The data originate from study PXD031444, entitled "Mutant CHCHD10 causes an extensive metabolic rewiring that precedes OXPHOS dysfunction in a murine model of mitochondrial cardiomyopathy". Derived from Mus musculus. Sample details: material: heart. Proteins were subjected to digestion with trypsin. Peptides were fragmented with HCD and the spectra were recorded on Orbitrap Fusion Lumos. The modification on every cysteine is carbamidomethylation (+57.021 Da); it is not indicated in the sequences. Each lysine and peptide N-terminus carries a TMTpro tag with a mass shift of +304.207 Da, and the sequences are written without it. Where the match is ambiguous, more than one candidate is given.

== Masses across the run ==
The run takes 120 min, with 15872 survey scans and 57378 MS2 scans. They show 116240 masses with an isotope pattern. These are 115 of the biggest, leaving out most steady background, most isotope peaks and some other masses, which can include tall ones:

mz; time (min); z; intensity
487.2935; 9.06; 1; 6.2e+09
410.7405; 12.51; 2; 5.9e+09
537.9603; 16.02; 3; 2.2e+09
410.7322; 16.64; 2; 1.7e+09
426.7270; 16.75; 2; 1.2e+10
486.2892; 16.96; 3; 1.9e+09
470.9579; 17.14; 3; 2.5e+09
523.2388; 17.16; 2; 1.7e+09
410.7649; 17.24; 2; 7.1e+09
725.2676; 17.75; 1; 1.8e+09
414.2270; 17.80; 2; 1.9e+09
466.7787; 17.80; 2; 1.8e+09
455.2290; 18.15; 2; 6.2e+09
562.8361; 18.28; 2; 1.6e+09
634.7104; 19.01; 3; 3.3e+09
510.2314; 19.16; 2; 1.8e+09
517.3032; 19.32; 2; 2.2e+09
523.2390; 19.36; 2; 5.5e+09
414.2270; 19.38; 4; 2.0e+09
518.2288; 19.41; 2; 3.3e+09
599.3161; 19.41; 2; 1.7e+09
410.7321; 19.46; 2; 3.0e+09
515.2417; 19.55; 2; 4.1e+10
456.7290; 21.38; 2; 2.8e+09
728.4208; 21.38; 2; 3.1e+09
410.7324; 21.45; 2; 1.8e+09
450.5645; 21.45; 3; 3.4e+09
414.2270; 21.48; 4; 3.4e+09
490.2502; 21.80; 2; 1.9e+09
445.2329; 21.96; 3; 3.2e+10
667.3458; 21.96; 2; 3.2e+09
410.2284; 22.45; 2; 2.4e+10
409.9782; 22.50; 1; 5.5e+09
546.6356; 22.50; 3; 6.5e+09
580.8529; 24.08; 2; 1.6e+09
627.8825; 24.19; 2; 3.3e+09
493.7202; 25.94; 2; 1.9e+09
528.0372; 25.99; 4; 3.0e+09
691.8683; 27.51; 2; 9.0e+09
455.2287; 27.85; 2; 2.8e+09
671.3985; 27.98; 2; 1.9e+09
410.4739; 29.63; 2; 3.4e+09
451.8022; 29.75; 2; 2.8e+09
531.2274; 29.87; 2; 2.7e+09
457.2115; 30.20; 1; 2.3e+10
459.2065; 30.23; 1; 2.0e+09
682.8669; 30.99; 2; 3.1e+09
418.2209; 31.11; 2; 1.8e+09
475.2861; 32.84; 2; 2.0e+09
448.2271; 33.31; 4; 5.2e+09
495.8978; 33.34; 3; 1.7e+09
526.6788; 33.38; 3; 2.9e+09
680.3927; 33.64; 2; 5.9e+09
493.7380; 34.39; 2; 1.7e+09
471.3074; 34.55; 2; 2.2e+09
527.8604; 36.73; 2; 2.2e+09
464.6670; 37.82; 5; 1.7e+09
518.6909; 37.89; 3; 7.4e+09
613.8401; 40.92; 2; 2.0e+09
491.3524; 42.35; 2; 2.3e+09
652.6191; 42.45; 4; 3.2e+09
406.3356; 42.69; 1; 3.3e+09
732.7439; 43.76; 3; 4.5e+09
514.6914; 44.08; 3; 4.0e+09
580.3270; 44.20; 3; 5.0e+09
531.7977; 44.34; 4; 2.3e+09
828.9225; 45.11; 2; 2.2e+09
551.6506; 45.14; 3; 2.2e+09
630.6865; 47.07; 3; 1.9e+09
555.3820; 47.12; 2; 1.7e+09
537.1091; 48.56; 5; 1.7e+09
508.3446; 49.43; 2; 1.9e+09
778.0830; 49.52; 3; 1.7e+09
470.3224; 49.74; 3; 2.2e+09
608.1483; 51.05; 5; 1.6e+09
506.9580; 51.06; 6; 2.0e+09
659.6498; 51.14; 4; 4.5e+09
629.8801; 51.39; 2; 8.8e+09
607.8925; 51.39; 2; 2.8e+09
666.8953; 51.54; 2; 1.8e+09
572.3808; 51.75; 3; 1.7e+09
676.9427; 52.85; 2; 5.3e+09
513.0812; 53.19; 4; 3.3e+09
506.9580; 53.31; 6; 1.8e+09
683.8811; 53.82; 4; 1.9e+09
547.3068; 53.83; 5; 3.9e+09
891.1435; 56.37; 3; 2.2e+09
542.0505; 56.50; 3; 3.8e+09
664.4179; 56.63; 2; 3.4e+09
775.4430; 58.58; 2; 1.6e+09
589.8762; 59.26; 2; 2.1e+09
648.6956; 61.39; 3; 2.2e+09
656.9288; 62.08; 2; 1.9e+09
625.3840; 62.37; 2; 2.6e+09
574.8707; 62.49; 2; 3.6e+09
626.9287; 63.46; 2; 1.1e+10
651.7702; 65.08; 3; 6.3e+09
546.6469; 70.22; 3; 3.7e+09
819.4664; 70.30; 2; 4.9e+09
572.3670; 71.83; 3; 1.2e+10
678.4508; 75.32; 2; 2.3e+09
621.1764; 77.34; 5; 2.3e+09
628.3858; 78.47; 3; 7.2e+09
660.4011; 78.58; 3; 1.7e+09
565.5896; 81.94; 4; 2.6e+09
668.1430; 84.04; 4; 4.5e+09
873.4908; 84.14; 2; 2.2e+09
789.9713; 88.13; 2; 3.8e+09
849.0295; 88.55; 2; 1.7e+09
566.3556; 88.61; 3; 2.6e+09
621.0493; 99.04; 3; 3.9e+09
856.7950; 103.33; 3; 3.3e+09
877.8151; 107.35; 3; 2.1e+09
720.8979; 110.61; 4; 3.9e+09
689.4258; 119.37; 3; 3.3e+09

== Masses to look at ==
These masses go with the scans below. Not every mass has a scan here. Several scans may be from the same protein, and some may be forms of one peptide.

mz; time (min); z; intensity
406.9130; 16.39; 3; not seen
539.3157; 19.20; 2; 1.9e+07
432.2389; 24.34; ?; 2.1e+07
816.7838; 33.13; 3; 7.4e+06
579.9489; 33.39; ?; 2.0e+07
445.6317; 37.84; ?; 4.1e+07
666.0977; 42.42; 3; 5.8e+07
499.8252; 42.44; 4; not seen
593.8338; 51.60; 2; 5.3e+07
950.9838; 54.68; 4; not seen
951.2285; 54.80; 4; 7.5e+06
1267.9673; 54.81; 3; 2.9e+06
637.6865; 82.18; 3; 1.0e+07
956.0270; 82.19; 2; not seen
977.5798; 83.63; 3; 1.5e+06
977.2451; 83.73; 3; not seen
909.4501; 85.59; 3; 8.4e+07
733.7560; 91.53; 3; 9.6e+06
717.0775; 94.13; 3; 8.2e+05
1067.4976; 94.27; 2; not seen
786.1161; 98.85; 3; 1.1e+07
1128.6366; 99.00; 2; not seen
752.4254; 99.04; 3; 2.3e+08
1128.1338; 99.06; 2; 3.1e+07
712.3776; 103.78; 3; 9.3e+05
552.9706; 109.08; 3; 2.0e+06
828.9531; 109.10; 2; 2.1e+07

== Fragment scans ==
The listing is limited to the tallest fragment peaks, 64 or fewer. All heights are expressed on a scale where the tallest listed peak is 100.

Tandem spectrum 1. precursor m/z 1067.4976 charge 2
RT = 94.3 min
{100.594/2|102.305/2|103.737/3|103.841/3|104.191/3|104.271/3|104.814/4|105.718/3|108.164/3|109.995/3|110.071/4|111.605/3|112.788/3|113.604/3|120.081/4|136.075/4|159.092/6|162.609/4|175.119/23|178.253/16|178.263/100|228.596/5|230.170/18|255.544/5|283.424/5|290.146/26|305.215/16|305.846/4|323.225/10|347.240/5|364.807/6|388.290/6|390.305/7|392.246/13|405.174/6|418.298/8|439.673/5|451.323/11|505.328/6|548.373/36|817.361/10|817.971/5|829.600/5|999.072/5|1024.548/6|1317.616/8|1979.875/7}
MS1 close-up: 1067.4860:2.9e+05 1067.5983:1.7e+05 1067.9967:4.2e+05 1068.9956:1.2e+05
Assignments: nothing assigned
Candidate peptides: none found

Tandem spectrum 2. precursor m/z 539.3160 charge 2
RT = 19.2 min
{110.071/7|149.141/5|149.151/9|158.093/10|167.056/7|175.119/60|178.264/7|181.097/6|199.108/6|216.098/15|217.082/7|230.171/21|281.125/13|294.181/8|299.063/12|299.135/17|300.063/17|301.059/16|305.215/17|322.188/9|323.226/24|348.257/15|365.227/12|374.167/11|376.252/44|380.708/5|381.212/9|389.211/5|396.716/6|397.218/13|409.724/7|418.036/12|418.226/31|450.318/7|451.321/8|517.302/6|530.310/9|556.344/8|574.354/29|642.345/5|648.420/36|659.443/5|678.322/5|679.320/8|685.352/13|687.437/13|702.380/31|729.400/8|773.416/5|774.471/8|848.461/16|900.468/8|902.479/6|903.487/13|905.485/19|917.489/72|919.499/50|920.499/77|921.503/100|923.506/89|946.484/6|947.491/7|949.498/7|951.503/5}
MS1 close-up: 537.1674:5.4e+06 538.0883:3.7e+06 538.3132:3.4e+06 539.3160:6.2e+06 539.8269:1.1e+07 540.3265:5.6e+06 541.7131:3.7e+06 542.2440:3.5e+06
Assignments: y1 (175.119), y6 (702.380), b1 (376.252), b3 (574.354), b4 (687.437), b5 (774.471), y1-NH3 (158.093), y3-NH3 (374.167), y6-NH3 (685.352), b3-H2O (556.344), a1 (348.257), a4 (659.443), precursor-H2O++ (530.310), tag ion (305.215)
Candidate peptides:
1. APTISER	0.99

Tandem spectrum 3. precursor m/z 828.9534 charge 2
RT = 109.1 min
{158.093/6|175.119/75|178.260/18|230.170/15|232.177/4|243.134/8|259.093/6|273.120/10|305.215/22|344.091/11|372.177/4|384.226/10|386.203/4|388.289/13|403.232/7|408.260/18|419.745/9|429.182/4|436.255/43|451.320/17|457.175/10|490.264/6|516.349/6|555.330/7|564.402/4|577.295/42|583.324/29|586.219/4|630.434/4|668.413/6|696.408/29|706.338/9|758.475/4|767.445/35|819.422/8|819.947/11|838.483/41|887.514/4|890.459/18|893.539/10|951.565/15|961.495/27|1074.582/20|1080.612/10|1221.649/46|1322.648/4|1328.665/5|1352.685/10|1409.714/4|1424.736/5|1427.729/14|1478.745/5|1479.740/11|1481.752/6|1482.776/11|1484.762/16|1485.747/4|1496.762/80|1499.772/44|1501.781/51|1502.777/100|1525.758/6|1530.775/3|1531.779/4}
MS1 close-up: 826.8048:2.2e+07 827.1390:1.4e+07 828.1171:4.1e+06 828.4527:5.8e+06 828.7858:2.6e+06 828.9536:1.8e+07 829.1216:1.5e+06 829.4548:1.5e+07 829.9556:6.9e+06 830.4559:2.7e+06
Assignments: y1 (175.119), y3 (403.232), y4 (490.264), y5 (577.295), y6 (706.338), y7 (819.422), y8 (890.459), y9 (961.495), y10 (1074.582), y11 (1221.649), b1 (436.255), b2 (583.324), b3 (696.408), b4 (767.445), b5 (838.483), b6 (951.565), b7 (1080.612), b11 (1482.776), y1-NH3 (158.093), y2-NH3 (273.120), y3-NH3 (386.203), a1 (408.260), a2 (555.330), a3 (668.413), precursor-H2O++ (819.947), LE internal (243.134), tag ion (305.215)
Candidate peptides:
1. MFLAALESSLDR	0.99

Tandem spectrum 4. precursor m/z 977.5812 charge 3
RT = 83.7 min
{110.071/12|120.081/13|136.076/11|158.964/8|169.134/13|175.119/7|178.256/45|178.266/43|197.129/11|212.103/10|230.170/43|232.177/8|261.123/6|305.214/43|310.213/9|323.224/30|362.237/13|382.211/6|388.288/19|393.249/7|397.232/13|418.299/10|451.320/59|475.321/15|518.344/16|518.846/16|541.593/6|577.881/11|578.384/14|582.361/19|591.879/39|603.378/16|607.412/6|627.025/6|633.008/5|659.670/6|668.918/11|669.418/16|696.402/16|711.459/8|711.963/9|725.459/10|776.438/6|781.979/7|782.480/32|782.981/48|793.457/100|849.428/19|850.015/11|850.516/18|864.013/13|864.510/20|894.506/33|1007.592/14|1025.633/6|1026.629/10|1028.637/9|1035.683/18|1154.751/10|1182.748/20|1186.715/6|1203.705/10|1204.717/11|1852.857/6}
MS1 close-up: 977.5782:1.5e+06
Assignments: y1 (451.320), y2 (582.361), y3 (696.402), y4 (793.457), y4++ (397.232), y5 (894.506), y6 (1007.592), y8 (1203.705), b1 (362.237), b2 (475.321), b3 (603.378), b4 (1035.683), b4++ (518.344), b5 (1182.748), b5++ (591.879), b7++ (668.918), b8++ (725.459), b9++ (782.480), b10++ (864.013), y4-NH3 (776.438), a5 (1154.751), PV-CO internal (169.134), PV internal (197.129), PN internal (212.103), YP internal (261.123), PVL internal (310.213), PGIN internal (382.211), F immonium (120.081), Y immonium (136.076), tag ion (305.214), b4++ isotope (518.846), b7++ isotope (669.418), b9++ isotope (782.981), b10++ isotope (864.510), y8 isotope (1204.717)
Candidate peptides:
1. GIQKFPGINYPVLTPNMK as its M+1 isotope	0.99

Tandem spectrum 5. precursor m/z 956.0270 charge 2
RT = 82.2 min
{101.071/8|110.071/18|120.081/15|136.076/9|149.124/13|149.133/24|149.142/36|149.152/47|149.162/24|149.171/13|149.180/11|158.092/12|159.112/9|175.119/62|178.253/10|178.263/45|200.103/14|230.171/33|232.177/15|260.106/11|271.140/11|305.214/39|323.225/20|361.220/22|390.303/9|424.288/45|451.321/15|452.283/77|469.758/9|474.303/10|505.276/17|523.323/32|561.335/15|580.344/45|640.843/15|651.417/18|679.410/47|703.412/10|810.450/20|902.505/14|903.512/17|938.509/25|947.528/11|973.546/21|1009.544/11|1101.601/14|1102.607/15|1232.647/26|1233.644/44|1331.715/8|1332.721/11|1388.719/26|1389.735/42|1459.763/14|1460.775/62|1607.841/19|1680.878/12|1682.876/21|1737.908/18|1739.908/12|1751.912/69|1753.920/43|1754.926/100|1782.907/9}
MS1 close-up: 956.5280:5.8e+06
Assignments: y1 (175.119), y3 (361.220), y4 (474.303), y5 (561.335), y7 (703.412), y9 (902.505), y10 (973.546), y11 (1101.601), y12 (1232.647), y13 (1331.715), y14 (1388.719), y15 (1459.763), b1 (452.283), b2 (523.323), b3 (580.344), b4 (679.410), b5 (810.450), b6 (938.509), b7 (1009.544), y1-NH3 (158.092), a1 (424.288), a4 (651.417), QAA internal (271.140), Q immonium (101.071), F immonium (120.081), tag ion (305.214), y11 isotope (1102.607), y13 isotope (1332.721)
Candidate peptides:
1. FAGVMQAAQAASISVR	0.99

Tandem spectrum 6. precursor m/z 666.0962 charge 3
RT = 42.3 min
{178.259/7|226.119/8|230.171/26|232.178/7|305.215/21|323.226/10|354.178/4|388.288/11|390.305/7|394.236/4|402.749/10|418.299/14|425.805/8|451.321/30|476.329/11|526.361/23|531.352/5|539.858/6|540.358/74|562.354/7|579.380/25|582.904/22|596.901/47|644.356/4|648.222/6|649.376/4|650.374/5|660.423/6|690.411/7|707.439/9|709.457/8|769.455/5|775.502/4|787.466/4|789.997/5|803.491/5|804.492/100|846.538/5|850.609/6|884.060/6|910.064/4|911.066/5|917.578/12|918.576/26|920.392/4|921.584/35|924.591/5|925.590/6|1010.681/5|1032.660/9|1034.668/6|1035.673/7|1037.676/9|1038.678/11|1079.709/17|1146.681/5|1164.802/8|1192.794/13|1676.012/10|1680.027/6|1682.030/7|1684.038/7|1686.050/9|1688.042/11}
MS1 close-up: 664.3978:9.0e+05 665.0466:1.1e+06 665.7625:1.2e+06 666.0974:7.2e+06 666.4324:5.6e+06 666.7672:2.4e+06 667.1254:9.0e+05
Assignments: y1 (451.321), y2 (579.380), y3 (707.439), y4 (804.492), y4++ (402.749), y5 (917.578), y7 (1146.681), y8++ (789.997), b1 (418.299), b2 (850.609), b2++ (425.805), b3++ (476.329), b4 (1079.709), b4++ (540.358), b5 (1192.794), b5++ (596.901), b7++ (709.457), y2-NH3 (562.354), y3-NH3 (690.411), y4-NH3 (787.466), y4-NH3++ (394.236), b4-H2O++ (531.352), a1 (390.305), a5 (1164.802), precursor-NH3+++ (660.423), PQ internal (226.119), PQQ internal (354.178), KTQL internal (775.502), tag ion (305.215)
Candidate peptides:
1. LKTQLPQQK	0.99

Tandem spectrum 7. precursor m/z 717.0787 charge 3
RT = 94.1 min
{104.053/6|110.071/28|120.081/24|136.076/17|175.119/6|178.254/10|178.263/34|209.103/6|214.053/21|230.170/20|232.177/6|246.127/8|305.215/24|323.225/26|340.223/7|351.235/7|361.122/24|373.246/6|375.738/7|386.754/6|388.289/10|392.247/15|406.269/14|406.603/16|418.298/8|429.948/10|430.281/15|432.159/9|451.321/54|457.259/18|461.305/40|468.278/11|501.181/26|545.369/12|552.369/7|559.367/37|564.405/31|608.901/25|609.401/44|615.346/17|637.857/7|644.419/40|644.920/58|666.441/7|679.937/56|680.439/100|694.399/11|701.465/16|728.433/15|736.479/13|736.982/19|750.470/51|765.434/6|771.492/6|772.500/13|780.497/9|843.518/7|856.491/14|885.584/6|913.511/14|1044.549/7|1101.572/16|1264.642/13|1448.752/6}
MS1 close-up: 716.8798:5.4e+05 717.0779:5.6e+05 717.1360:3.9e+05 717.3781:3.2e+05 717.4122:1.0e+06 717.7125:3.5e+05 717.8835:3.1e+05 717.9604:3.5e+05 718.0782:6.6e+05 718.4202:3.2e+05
Assignments: y1 (451.321), y2 (564.405), y3 (701.465), y3++ (351.235), y4 (772.500), y4++ (386.754), y5 (885.584), b1 (468.278), b2 (615.346), b3 (728.433), b4 (856.491), b5 (913.511), b6 (1044.549), b7 (1101.572), b8 (1264.642), b10 (1448.752), M immonium (104.053), H immonium (110.071), F immonium (120.081), Y immonium (136.076), tag ion (305.215)
Candidate peptides:
1. YFLQGMGYIAHLK	0.99

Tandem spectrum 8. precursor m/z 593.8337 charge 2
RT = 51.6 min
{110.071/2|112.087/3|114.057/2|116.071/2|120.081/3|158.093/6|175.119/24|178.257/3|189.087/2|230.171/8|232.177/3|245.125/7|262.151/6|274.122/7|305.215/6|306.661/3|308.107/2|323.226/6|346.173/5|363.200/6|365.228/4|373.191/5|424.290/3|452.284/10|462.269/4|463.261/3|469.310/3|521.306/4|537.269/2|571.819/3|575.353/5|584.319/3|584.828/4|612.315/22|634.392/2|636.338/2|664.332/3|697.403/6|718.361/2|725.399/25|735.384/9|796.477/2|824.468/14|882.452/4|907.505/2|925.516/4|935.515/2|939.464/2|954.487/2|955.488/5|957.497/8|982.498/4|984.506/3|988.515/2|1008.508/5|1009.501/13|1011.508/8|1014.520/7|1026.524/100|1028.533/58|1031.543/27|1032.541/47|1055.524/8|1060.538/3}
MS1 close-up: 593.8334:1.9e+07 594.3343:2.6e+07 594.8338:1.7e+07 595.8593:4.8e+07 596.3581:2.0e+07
Assignments: y1 (175.119), y2 (262.151), y3 (363.200), y4 (462.269), y5 (575.353), y6 (735.384), b1 (452.284), b2 (612.315), b3 (725.399), b4 (824.468), b5 (925.516), y1-NH3 (158.093), y2-NH3 (245.125), y3-NH3 (346.173), y6-NH3 (718.361), b5-H2O (907.505), a1 (424.290), a2 (584.319), a3 (697.403), a4 (796.477), precursor-H2O++ (584.828), CLV internal (373.191), R-NH3 immonium (112.087), F immonium (120.081), tag ion (305.215)
Candidate peptides:
1. FCLVTSR	0.99

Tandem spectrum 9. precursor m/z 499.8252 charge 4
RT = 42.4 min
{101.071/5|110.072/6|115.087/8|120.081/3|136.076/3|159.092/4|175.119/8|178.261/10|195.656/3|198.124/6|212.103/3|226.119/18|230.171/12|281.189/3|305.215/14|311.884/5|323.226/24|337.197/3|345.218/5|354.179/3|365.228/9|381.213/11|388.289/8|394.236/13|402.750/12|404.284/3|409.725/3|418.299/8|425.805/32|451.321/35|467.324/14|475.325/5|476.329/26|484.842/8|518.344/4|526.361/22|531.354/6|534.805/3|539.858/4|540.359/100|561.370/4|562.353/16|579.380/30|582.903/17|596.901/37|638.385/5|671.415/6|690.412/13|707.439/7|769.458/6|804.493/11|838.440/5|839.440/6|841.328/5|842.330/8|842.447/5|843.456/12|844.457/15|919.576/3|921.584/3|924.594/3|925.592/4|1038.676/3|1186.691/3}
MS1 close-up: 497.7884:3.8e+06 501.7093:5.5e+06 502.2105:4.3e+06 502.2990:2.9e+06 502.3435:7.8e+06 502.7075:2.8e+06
Same neutral mass as scan 6, at another charge and at about the same time. Shared peaks include that scan's b3++, b4++, b5++, y1, y2, y3, y4 and y4++.
Assignments: y1 (451.321), y2 (579.380), y3 (707.439), y4 (804.493), y4++ (402.750), b1 (418.299), b2++ (425.805), b3++ (476.329), b4++ (540.359), b5++ (596.901), y2-H2O (561.370), y2-NH3 (562.353), y3-NH3 (690.412), y4-NH3++ (394.236), b3-H2O++ (467.324), b4-H2O++ (531.354), PQ-CO internal (198.124), PQ internal (226.119), PQQ internal (354.179), Q immonium (101.071), tag ion (305.215)
Candidate peptides:
1. LKTQLPQQK	0.99

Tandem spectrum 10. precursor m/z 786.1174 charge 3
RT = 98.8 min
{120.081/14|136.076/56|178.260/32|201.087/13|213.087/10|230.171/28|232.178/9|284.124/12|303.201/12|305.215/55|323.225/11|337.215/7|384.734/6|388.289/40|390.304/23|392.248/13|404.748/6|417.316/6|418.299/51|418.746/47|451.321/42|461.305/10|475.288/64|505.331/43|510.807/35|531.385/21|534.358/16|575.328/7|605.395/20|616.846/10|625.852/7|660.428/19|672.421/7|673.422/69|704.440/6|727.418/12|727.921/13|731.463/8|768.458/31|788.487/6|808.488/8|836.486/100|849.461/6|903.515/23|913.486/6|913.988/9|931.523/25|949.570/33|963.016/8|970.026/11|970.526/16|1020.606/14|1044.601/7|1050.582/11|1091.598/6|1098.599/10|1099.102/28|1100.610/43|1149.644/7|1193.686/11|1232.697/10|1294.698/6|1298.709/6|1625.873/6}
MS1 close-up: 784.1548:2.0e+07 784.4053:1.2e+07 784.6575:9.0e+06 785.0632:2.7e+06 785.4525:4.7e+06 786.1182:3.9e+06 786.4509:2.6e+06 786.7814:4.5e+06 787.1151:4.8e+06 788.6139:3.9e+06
Assignments: y1 (451.321), y7 (1193.686), y9++ (727.418), y11 (1625.873), y13++ (913.486), y14++ (970.026), b1 (418.299), b2 (531.385), b3 (660.428), b4 (731.463), b5 (788.487), b6 (903.515), b7 (1050.582), y3-NH3 (704.440), a1 (390.304), F immonium (120.081), tag ion (305.215), y9++ isotope (727.921), y13++ isotope (913.988), y14++ isotope (970.526)
Candidate peptides:
1. LLEAGDFICQALNRK	0.99

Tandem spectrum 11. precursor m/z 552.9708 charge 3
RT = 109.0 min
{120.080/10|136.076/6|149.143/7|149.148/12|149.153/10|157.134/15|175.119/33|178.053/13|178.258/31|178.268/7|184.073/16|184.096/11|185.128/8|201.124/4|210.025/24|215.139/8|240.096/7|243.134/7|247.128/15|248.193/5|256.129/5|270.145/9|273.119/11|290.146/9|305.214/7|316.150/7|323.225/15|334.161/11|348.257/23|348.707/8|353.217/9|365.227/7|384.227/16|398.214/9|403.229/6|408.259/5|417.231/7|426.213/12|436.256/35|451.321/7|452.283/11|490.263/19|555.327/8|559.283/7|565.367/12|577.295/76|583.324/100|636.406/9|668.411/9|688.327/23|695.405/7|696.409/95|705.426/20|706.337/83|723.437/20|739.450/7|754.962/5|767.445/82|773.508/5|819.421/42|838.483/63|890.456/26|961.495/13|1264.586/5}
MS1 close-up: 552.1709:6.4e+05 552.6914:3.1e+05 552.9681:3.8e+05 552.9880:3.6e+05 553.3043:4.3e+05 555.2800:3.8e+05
The same neutral mass as scan 3, in a different charge state and at about the same time. Shared peaks include scan 3's y1, y3, y4, y5, y6, y7, y8 and y9.
Assignments: y1 (175.119), y2 (290.146), y3 (403.229), y4 (490.263), y5 (577.295), y6 (706.337), y7 (819.421), y8 (890.456), y9 (961.495), b1 (436.256), b2 (583.324), b3 (696.409), b4 (767.445), b5 (838.483), y2-NH3 (273.119), y5-H2O (559.283), y6-H2O (688.327), a1 (408.259), a2 (555.327), a3 (668.411), a4 (739.450), LA-CO internal (157.134), LA internal (185.128), SL internal (201.124), LE-CO internal (215.139), LE internal (243.134), SLD internal (316.150), F immonium (120.080), tag ion (305.214)
Candidate peptides:
1. MFLAALESSLDR	0.99

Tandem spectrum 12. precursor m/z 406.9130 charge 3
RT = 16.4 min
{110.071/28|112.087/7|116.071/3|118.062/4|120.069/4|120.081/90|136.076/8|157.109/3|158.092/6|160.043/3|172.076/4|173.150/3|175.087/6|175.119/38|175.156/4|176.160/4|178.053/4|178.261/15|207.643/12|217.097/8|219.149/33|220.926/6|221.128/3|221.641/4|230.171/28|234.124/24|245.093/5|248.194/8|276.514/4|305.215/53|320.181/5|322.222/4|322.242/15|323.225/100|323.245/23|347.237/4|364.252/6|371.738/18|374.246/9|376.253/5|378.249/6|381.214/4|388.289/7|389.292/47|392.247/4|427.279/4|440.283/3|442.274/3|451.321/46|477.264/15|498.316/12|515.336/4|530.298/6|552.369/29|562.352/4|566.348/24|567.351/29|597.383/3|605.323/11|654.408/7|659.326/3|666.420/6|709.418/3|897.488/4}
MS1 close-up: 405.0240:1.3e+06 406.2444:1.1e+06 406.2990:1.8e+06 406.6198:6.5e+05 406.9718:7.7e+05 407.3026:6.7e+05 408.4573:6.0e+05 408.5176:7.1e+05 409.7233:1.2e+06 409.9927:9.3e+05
Assignments: y1 (175.119), y7++ (371.738), b2 (477.264), b4 (605.323), y1-H2O (157.109), y1-NH3 (158.092), y3-NH3 (427.279), y4-NH3 (498.316), y5-NH3 (597.383), y6-NH3 (654.408), R-NH3 immonium (112.087), tag ion (305.215)
Candidate peptides:
1. GDAGVALRR	0.90

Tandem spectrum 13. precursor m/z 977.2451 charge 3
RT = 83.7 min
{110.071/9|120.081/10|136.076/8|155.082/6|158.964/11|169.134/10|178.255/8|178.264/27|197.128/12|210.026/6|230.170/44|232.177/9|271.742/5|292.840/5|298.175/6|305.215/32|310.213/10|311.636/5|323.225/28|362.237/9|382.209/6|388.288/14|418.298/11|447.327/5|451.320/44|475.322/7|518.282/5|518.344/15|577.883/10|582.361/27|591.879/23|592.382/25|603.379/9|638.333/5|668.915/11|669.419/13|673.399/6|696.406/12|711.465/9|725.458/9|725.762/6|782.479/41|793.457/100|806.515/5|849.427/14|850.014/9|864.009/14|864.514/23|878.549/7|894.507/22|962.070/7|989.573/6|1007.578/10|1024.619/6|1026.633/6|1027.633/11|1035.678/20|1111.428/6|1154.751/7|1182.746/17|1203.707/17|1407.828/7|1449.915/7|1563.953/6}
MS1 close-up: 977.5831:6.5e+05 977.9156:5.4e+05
Assignments: y1 (451.320), y2 (582.361), y3 (696.406), y4 (793.457), y5 (894.507), y8 (1203.707), b1 (362.237), b2 (475.322), b3 (603.379), b4 (1035.678), b4++ (518.344), b5 (1182.746), b5++ (591.879), b7++ (668.915), b8 (1449.915), b8++ (725.458), b9 (1563.953), b9++ (782.479), b10++ (864.009), b12++ (962.070), y6-H2O (989.573), a2 (447.327), a5 (1154.751), PG internal (155.082), PV-CO internal (169.134), PV internal (197.128), PVL internal (310.213), PGIN internal (382.209), F immonium (120.081), Y immonium (136.076), tag ion (305.215), b5++ isotope (592.382), b7++ isotope (669.419), b10++ isotope (864.514)
Candidate peptides:
1. GIQKFPGINYPVLTPNMK	0.99

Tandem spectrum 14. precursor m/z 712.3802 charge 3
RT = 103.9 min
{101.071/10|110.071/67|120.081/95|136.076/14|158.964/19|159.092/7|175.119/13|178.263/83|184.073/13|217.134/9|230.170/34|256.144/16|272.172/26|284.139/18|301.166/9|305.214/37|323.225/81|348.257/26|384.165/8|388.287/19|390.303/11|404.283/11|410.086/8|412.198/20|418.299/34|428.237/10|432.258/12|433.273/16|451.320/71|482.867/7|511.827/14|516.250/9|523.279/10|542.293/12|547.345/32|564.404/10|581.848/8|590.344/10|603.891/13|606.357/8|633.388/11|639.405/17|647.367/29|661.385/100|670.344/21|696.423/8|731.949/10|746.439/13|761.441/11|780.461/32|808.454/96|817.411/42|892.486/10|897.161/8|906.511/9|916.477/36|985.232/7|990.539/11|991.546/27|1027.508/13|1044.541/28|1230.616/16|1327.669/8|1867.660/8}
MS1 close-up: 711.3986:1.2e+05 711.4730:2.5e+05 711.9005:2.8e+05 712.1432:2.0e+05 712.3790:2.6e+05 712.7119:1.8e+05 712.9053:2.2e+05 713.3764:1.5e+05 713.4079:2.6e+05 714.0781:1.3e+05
Assignments: y1 (175.119), y2 (272.172), y4 (523.279), y5 (670.344), y6 (817.411), y7 (916.477), y8 (1044.541), y9 (1230.616), y10 (1327.669), b1 (418.299), b2 (547.345), b3 (661.385), b4 (808.454), y8-NH3 (1027.508), a1 (390.303), a3 (633.388), a4 (780.461), PW-CO internal (256.144), PW internal (284.139), PWQ internal (412.198), Q immonium (101.071), H immonium (110.071), F immonium (120.081), W immonium (159.092), tag ion (305.214)
Candidate peptides:
1. IENFPWQVFFNHPR	0.99

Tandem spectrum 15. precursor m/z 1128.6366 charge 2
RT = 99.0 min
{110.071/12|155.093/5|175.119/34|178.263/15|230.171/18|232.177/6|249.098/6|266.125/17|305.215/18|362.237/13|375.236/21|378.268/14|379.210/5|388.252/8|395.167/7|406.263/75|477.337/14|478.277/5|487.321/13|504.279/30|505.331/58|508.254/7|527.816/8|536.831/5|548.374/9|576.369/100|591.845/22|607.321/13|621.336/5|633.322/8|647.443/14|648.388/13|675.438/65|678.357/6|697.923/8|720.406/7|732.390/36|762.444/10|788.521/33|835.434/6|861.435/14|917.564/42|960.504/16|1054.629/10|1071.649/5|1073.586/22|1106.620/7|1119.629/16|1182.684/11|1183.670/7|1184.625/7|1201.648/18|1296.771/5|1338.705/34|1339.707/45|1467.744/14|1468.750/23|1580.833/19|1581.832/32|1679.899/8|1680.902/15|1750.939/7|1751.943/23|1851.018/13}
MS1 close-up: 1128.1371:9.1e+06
Assignments: y1 (175.119), y3 (375.236), y4 (504.279), y5 (633.322), y6 (732.390), y7 (861.435), y8 (960.504), y9 (1073.586), y10 (1201.648), y11 (1338.705), y12 (1467.744), y13 (1580.833), y14 (1679.899), y15 (1750.939), b1 (406.263), b2 (505.331), b3 (576.369), b4 (675.438), b5 (788.521), b6 (917.564), b7 (1054.629), b8 (1182.684), b8++ (591.845), b9++ (648.388), b10++ (697.923), b11++ (762.444), y10-NH3 (1184.625), b2-H2O (487.321), a1 (378.268), a2 (477.337), a3 (548.374), a4 (647.443), precursor-NH3++ (1119.629), HQ internal (266.125), HQL internal (379.210), EHQ internal (395.167), HQLV internal (478.277), LEHQ internal (508.254), H immonium (110.071), tag ion (305.215), y11 isotope (1339.707), y12 isotope (1468.750), y13 isotope (1581.832), y14 isotope (1680.902), y15 isotope (1751.943)
Candidate peptides:
1. TVAVLEHQLVEVEETVR as its M+1 isotope	0.99

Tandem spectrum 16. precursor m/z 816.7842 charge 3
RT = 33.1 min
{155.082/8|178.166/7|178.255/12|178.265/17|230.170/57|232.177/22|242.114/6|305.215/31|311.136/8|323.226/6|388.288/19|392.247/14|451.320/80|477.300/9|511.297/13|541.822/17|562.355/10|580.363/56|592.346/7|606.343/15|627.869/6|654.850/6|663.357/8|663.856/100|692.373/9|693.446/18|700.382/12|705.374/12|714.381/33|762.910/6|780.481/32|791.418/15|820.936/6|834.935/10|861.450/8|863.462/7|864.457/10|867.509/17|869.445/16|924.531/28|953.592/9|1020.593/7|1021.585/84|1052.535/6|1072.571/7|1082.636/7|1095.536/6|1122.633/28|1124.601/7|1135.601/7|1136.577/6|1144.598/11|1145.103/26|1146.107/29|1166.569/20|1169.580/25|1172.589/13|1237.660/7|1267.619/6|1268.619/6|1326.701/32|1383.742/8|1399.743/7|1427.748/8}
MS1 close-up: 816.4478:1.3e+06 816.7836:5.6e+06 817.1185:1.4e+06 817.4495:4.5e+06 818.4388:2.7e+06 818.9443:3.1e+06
Assignments: y1 (451.320), y2 (580.363), y3 (693.446), y4 (780.481), y5 (867.509), y6 (924.531), y7 (1021.585), y7++ (511.297), y8 (1122.633), y9 (1237.660), b1 (392.247), b3 (953.592), b3++ (477.300), b4 (1082.636), b4++ (541.822), b5++ (606.343), b6 (1326.701), b6++ (663.856), b7 (1427.748), b7++ (714.381), b8++ (762.910), b9++ (791.418), b10++ (834.935), y2-H2O (562.355), b6-H2O++ (654.850), b7-H2O++ (705.374), b11-H2O++ (869.445), PG internal (155.082), PGS internal (242.114), tag ion (305.215)
Candidate peptides:
1. SKEEEDTPGSSLEK	0.99

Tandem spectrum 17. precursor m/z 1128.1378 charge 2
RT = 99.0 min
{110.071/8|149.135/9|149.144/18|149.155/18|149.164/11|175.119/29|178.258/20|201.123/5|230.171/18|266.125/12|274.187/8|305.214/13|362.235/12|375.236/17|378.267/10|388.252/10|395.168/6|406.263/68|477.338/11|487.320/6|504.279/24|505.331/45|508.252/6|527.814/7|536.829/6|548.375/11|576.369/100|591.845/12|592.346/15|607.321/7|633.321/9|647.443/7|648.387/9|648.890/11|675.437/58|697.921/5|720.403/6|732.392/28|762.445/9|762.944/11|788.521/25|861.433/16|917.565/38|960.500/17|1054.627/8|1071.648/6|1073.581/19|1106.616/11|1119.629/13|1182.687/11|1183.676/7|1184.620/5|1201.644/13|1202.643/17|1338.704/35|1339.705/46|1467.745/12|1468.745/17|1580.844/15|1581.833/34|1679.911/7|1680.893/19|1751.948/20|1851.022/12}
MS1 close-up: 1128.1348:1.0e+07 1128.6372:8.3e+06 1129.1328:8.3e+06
Assignments: y1 (175.119), y2 (274.187), y3 (375.236), y4 (504.279), y5 (633.321), y6 (732.392), y7 (861.433), y8 (960.500), y9 (1073.581), y10 (1201.644), y11 (1338.704), y12 (1467.745), y13 (1580.844), y14 (1679.911), b1 (406.263), b2 (505.331), b3 (576.369), b4 (675.437), b5 (788.521), b6 (917.565), b7 (1054.627), b8 (1182.687), b8++ (591.845), b9++ (648.387), b10++ (697.921), b11++ (762.445), y10-NH3 (1184.620), b2-H2O (487.320), a1 (378.267), a2 (477.338), a3 (548.375), a4 (647.443), precursor-NH3++ (1119.629), TV internal (201.123), HQ internal (266.125), EHQ internal (395.168), LEHQ internal (508.252), H immonium (110.071), tag ion (305.214), b8++ isotope (592.346), b9++ isotope (648.890), b11++ isotope (762.944), y10 isotope (1202.643), y11 isotope (1339.705), y12 isotope (1468.745)
Candidate peptides:
1. TVAVLEHQLVEVEETVR	0.99

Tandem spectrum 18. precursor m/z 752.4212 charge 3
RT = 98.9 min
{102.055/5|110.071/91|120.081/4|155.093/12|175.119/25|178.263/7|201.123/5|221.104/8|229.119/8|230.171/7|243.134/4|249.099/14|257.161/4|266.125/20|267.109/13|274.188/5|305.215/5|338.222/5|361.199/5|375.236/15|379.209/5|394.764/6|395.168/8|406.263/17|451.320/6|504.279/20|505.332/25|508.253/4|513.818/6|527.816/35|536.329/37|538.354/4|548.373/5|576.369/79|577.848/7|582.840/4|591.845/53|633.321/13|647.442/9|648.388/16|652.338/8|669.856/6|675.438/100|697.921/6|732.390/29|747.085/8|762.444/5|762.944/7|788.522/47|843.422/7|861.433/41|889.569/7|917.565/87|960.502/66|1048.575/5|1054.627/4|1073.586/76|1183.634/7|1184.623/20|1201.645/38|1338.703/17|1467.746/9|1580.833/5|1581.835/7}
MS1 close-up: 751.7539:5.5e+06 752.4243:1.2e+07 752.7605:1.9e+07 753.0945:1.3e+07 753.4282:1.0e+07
Same neutral mass as scan 17, at another charge and at about the same time. The peaks in common include that scan's y6, y7, y8, y9, y10, y11, y12 and y13.
Assignments: y1 (175.119), y2 (274.188), y3 (375.236), y4 (504.279), y5 (633.321), y6 (732.390), y7 (861.433), y8 (960.502), y9 (1073.586), y10 (1201.645), y11 (1338.703), y11++ (669.856), y12 (1467.746), y13 (1580.833), b1 (406.263), b2 (505.332), b3 (576.369), b4 (675.438), b5 (788.522), b6 (917.565), b7 (1054.627), b7++ (527.816), b8++ (591.845), b9++ (648.388), b10++ (697.921), b11++ (762.444), y2-NH3 (257.161), y7-H2O (843.422), y10-H2O (1183.634), y10-NH3 (1184.623), b8-H2O++ (582.840), a3 (548.373), a4 (647.442), a6 (889.569), TV internal (201.123), VE internal (229.119), LE internal (243.134), EH-H2O internal (249.099), HQ internal (266.125), EH internal (267.109), HQL internal (379.209), EHQ internal (395.168), LEHQ internal (508.253), E immonium (102.055), H immonium (110.071), tag ion (305.215), b11++ isotope (762.944), y13 isotope (1581.835)
Candidate peptides:
1. TVAVLEHQLVEVEETVR	0.90

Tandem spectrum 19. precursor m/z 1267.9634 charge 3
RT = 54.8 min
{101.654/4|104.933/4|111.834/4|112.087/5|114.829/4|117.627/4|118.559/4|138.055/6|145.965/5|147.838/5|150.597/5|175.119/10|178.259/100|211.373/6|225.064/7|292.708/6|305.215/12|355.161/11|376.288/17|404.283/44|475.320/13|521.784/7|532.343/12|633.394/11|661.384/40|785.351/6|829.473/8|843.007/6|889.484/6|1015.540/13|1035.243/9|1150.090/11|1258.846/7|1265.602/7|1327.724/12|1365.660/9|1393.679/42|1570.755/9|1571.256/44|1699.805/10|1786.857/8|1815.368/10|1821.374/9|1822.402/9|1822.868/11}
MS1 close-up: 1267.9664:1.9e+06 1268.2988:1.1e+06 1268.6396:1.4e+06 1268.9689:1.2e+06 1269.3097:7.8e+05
Assignments: y1 (175.119), y12 (1327.724), y25++ (1393.679), y29++ (1570.755), b1 (404.283), b2 (475.320), b3 (532.343), b4 (661.384), b6 (829.473), b8 (1015.540), a1 (376.288), AGEP internal (355.161), R-NH3 immonium (112.087), tag ion (305.215), y29++ isotope (1571.256)
Candidate peptides:
1. VAGEPAADGTVACPCCQAPTRPQALSTNLQLSR as its M+1 isotope	0.40
2. VAGEPAADGTVACPCCQ[Deamidated]APTRPQALSTNLQLSR	0.35
3. none of these	0.25

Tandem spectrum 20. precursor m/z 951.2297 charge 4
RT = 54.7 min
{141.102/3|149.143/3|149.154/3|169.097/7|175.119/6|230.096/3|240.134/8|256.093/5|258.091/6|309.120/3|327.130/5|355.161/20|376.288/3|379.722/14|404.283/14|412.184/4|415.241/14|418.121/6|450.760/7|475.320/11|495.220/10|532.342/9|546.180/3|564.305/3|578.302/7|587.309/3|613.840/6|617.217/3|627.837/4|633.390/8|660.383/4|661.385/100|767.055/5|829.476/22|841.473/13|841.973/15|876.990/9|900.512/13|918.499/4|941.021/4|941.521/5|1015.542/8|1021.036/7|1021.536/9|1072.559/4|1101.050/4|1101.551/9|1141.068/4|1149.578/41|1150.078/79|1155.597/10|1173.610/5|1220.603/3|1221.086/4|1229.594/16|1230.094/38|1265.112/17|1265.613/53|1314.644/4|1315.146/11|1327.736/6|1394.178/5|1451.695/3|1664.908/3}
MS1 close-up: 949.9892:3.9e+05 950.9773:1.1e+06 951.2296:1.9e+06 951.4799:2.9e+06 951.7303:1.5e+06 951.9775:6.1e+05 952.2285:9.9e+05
Assignments: y1 (175.119), y8 (918.499), y12 (1327.736), y15++ (841.473), y16++ (876.990), y17++ (941.021), y18++ (1021.036), y19++ (1101.050), y20++ (1149.578), y21++ (1229.594), y22++ (1265.112), y23++ (1314.644), b1 (404.283), b2 (475.320), b3 (532.342), b4 (661.385), b6 (829.476), b7 (900.512), b8 (1015.542), b9 (1072.559), b10 (1173.610), y15-NH3 (1664.908), y20-NH3++ (1141.068), y21-NH3++ (1221.086), b10-H2O (1155.597), a1 (376.288), a4 (633.390), PA-CO internal (141.102), PA internal (169.097), CP-CO internal (230.096), PAA internal (240.134), CP internal (258.091), AGEP internal (355.161), PAADG internal (412.184), CPC internal (418.121), PCCQ internal (546.180), PCCQA internal (617.217), y15++ isotope (841.973), y17++ isotope (941.521), y18++ isotope (1021.536), y19++ isotope (1101.551), y20++ isotope (1150.078), y21++ isotope (1230.094), y22++ isotope (1265.613), y23++ isotope (1315.146)
Candidate peptides:
1. VAGEPAADGTVACPCCQAPTRPQALSTNLQLSR as its M+1 isotope	0.90

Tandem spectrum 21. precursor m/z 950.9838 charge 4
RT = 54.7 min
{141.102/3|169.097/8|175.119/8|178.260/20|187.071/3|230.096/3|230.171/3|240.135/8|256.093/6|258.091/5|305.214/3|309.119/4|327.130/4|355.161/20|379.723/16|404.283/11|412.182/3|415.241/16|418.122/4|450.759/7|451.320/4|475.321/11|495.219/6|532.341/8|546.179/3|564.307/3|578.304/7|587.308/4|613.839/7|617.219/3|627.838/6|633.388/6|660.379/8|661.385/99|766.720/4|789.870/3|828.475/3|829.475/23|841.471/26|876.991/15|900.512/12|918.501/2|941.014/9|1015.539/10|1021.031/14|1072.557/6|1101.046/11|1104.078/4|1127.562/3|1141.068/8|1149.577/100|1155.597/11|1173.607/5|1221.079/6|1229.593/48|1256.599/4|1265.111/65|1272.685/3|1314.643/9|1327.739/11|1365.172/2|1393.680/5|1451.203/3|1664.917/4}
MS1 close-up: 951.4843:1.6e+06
Assignments: y1 (175.119), y8 (918.501), y12 (1327.739), y15++ (841.471), y16++ (876.991), y17++ (941.014), y18++ (1021.031), y19++ (1101.046), y20++ (1149.577), y20+++ (766.720), y21++ (1229.593), y22++ (1265.111), y23++ (1314.643), y24++ (1365.172), y25++ (1393.680), y26++ (1451.203), b1 (404.283), b2 (475.321), b3 (532.341), b4 (661.385), b6 (829.475), b7 (900.512), b8 (1015.539), b9 (1072.557), b10 (1173.607), b11 (1272.685), y15-NH3 (1664.917), y20-NH3++ (1141.068), y21-NH3++ (1221.079), y22-NH3++ (1256.599), b10-H2O (1155.597), a4 (633.388), PA-CO internal (141.102), PA internal (169.097), GE internal (187.071), CP-CO internal (230.096), PAA internal (240.135), CP internal (258.091), AGEP internal (355.161), PAADG internal (412.182), CPC internal (418.122), PCCQ internal (546.179), PCCQA internal (617.219), tag ion (305.214)
Candidate peptides:
1. VAGEPAADGTVACPCCQAPTRPQALSTNLQLSR	0.90

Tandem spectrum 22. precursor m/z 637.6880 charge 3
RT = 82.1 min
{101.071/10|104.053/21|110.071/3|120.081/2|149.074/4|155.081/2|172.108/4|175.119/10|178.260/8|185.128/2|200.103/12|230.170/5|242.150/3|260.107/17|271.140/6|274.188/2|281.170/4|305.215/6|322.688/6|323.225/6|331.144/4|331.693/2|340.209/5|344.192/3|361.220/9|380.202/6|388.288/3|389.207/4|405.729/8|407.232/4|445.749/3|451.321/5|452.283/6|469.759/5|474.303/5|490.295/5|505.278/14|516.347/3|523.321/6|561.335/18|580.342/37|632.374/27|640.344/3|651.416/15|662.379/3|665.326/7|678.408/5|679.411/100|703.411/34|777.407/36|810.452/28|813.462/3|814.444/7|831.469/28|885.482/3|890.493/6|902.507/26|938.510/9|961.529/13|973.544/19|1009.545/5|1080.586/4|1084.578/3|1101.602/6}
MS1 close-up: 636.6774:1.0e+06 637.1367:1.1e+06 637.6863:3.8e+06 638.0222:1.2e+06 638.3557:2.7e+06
The same neutral mass as scan 5, at another charge and at about the same time. Shared peaks include scan 5's y1, y3, y4, y5, y7, y9, y10 and y11.
Assignments: y1 (175.119), y2 (274.188), y3 (361.220), y4 (474.303), y5 (561.335), y5++ (281.170), y6 (632.374), y7 (703.411), y8 (831.469), y9 (902.507), y10 (973.544), y11 (1101.602), b1 (452.283), b2 (523.321), b3 (580.342), b4 (679.411), b5 (810.452), b6 (938.510), b7 (1009.545), b8 (1080.586), y3-NH3 (344.192), y3-H2O++ (172.108), y8-H2O (813.462), y8-NH3 (814.444), y8-H2O++ (407.232), y9-NH3 (885.482), y11-NH3 (1084.578), a4 (651.416), QA internal (200.103), MQ internal (260.107), QAA internal (271.140), MQA internal (331.144), Q immonium (101.071), M immonium (104.053), F immonium (120.081), tag ion (305.215)
Candidate peptides:
1. FAGVMQAAQAASISVR	0.99

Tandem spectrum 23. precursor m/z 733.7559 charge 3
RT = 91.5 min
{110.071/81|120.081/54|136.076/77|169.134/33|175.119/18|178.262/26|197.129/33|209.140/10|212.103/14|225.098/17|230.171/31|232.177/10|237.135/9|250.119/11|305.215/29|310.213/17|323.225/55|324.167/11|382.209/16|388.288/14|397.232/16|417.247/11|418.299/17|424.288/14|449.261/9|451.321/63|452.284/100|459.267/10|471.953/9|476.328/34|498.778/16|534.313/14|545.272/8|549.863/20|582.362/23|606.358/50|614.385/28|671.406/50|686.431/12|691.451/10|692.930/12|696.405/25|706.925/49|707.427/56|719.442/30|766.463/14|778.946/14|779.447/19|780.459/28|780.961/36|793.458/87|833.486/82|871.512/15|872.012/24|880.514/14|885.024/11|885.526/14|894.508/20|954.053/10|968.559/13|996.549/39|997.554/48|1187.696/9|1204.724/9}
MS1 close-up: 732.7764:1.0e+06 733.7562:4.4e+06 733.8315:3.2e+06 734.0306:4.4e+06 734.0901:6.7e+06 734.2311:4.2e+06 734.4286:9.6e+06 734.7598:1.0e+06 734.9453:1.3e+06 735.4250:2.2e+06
Relative to scan 13, the neutral mass is about 730.47 Da lighter. Recurring here: that scan's y1, y2, y3, y4 and y5. Moved by the same mass: scan 13's b5 to 452.284 (b1 here), b8 to 719.442 (b4 here), b9 to 833.486 (b5 here).
Assignments: y1 (451.321), y2 (582.362), y3 (696.405), y4 (793.458), y4++ (397.232), y5 (894.508), b1 (452.284), b3 (606.358), b4 (719.442), b5 (833.486), b6 (996.549), a1 (424.288), a4 (691.451), a6 (968.559), PVL internal (310.213), PGIN internal (382.209), PGINY internal (545.272), F immonium (120.081), Y immonium (136.076), tag ion (305.215), b6 isotope (997.554)
Candidate peptides:
1. FPGINYPVLTPNMK	0.99

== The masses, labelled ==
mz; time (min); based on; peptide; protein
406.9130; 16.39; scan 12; GDAGVALRR; Trim72
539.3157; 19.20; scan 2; APTISER; Oxsr1
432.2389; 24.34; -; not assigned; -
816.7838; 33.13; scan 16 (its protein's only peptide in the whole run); SKEEEDTPGSSLEK; Svil (rests on one peptide)
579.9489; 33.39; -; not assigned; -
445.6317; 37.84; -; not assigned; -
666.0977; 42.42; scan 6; LKTQLPQQK; Trim72
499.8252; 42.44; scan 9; LKTQLPQQK; Trim72
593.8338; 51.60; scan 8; FCLVTSR; Trim72
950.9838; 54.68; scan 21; VAGEPAADGTVACPCCQAPTRPQALSTNLQLSR; Trim72
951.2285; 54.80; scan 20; VAGEPAADGTVACPCCQAPTRPQALSTNLQLSR as its M+1 isotope; Trim72
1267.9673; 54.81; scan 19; VAGEPAADGTVACPCCQAPTRPQALSTNLQLSR as its M+1 isotope (only a guess); Trim72, if the peptide is right
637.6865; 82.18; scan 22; FAGVMQAAQAASISVR; Hmgcl
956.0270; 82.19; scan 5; FAGVMQAAQAASISVR; Hmgcl
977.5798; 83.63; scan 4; GIQKFPGINYPVLTPNMK as its M+1 isotope; Hmgcl
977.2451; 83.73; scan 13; GIQKFPGINYPVLTPNMK; Hmgcl
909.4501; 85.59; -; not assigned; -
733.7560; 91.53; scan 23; FPGINYPVLTPNMK; Hmgcl
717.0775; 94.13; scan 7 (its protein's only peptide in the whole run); YFLQGMGYIAHLK; Ndrg4 (rests on one peptide)
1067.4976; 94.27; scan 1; not assigned; -
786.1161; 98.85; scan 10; LLEAGDFICQALNRK; Hmgcl
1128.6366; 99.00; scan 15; TVAVLEHQLVEVEETVR as its M+1 isotope; Trim72
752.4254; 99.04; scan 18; TVAVLEHQLVEVEETVR; Trim72
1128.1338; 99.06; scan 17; TVAVLEHQLVEVEETVR; Trim72
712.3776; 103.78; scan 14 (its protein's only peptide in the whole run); IENFPWQVFFNHPR; C1s1 (rests on one peptide)
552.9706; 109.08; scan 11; MFLAALESSLDR; Trim72
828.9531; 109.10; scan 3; MFLAALESSLDR; Trim72

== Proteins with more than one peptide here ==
- Scans 3, 6, 8, 9, 11, 12, 15, 17, 18, 20 and 21: 6 peptides of Tripartite motif-containing protein 72 (Trim72, Q1XH17). These scans cover residues 41-73, 129-137, 150-166, 181-192, 199-207 and 241-247 of its 477 residues. Scan 19 may belong here too.
- Scans 4, 5, 10, 13, 22 and 23: 4 peptides of Hydroxymethylglutaryl-CoA lyase, mitochondrial (Hmgcl, P38060). These scans cover residues 94-111, 150-165 and 299-313 of its 325 residues.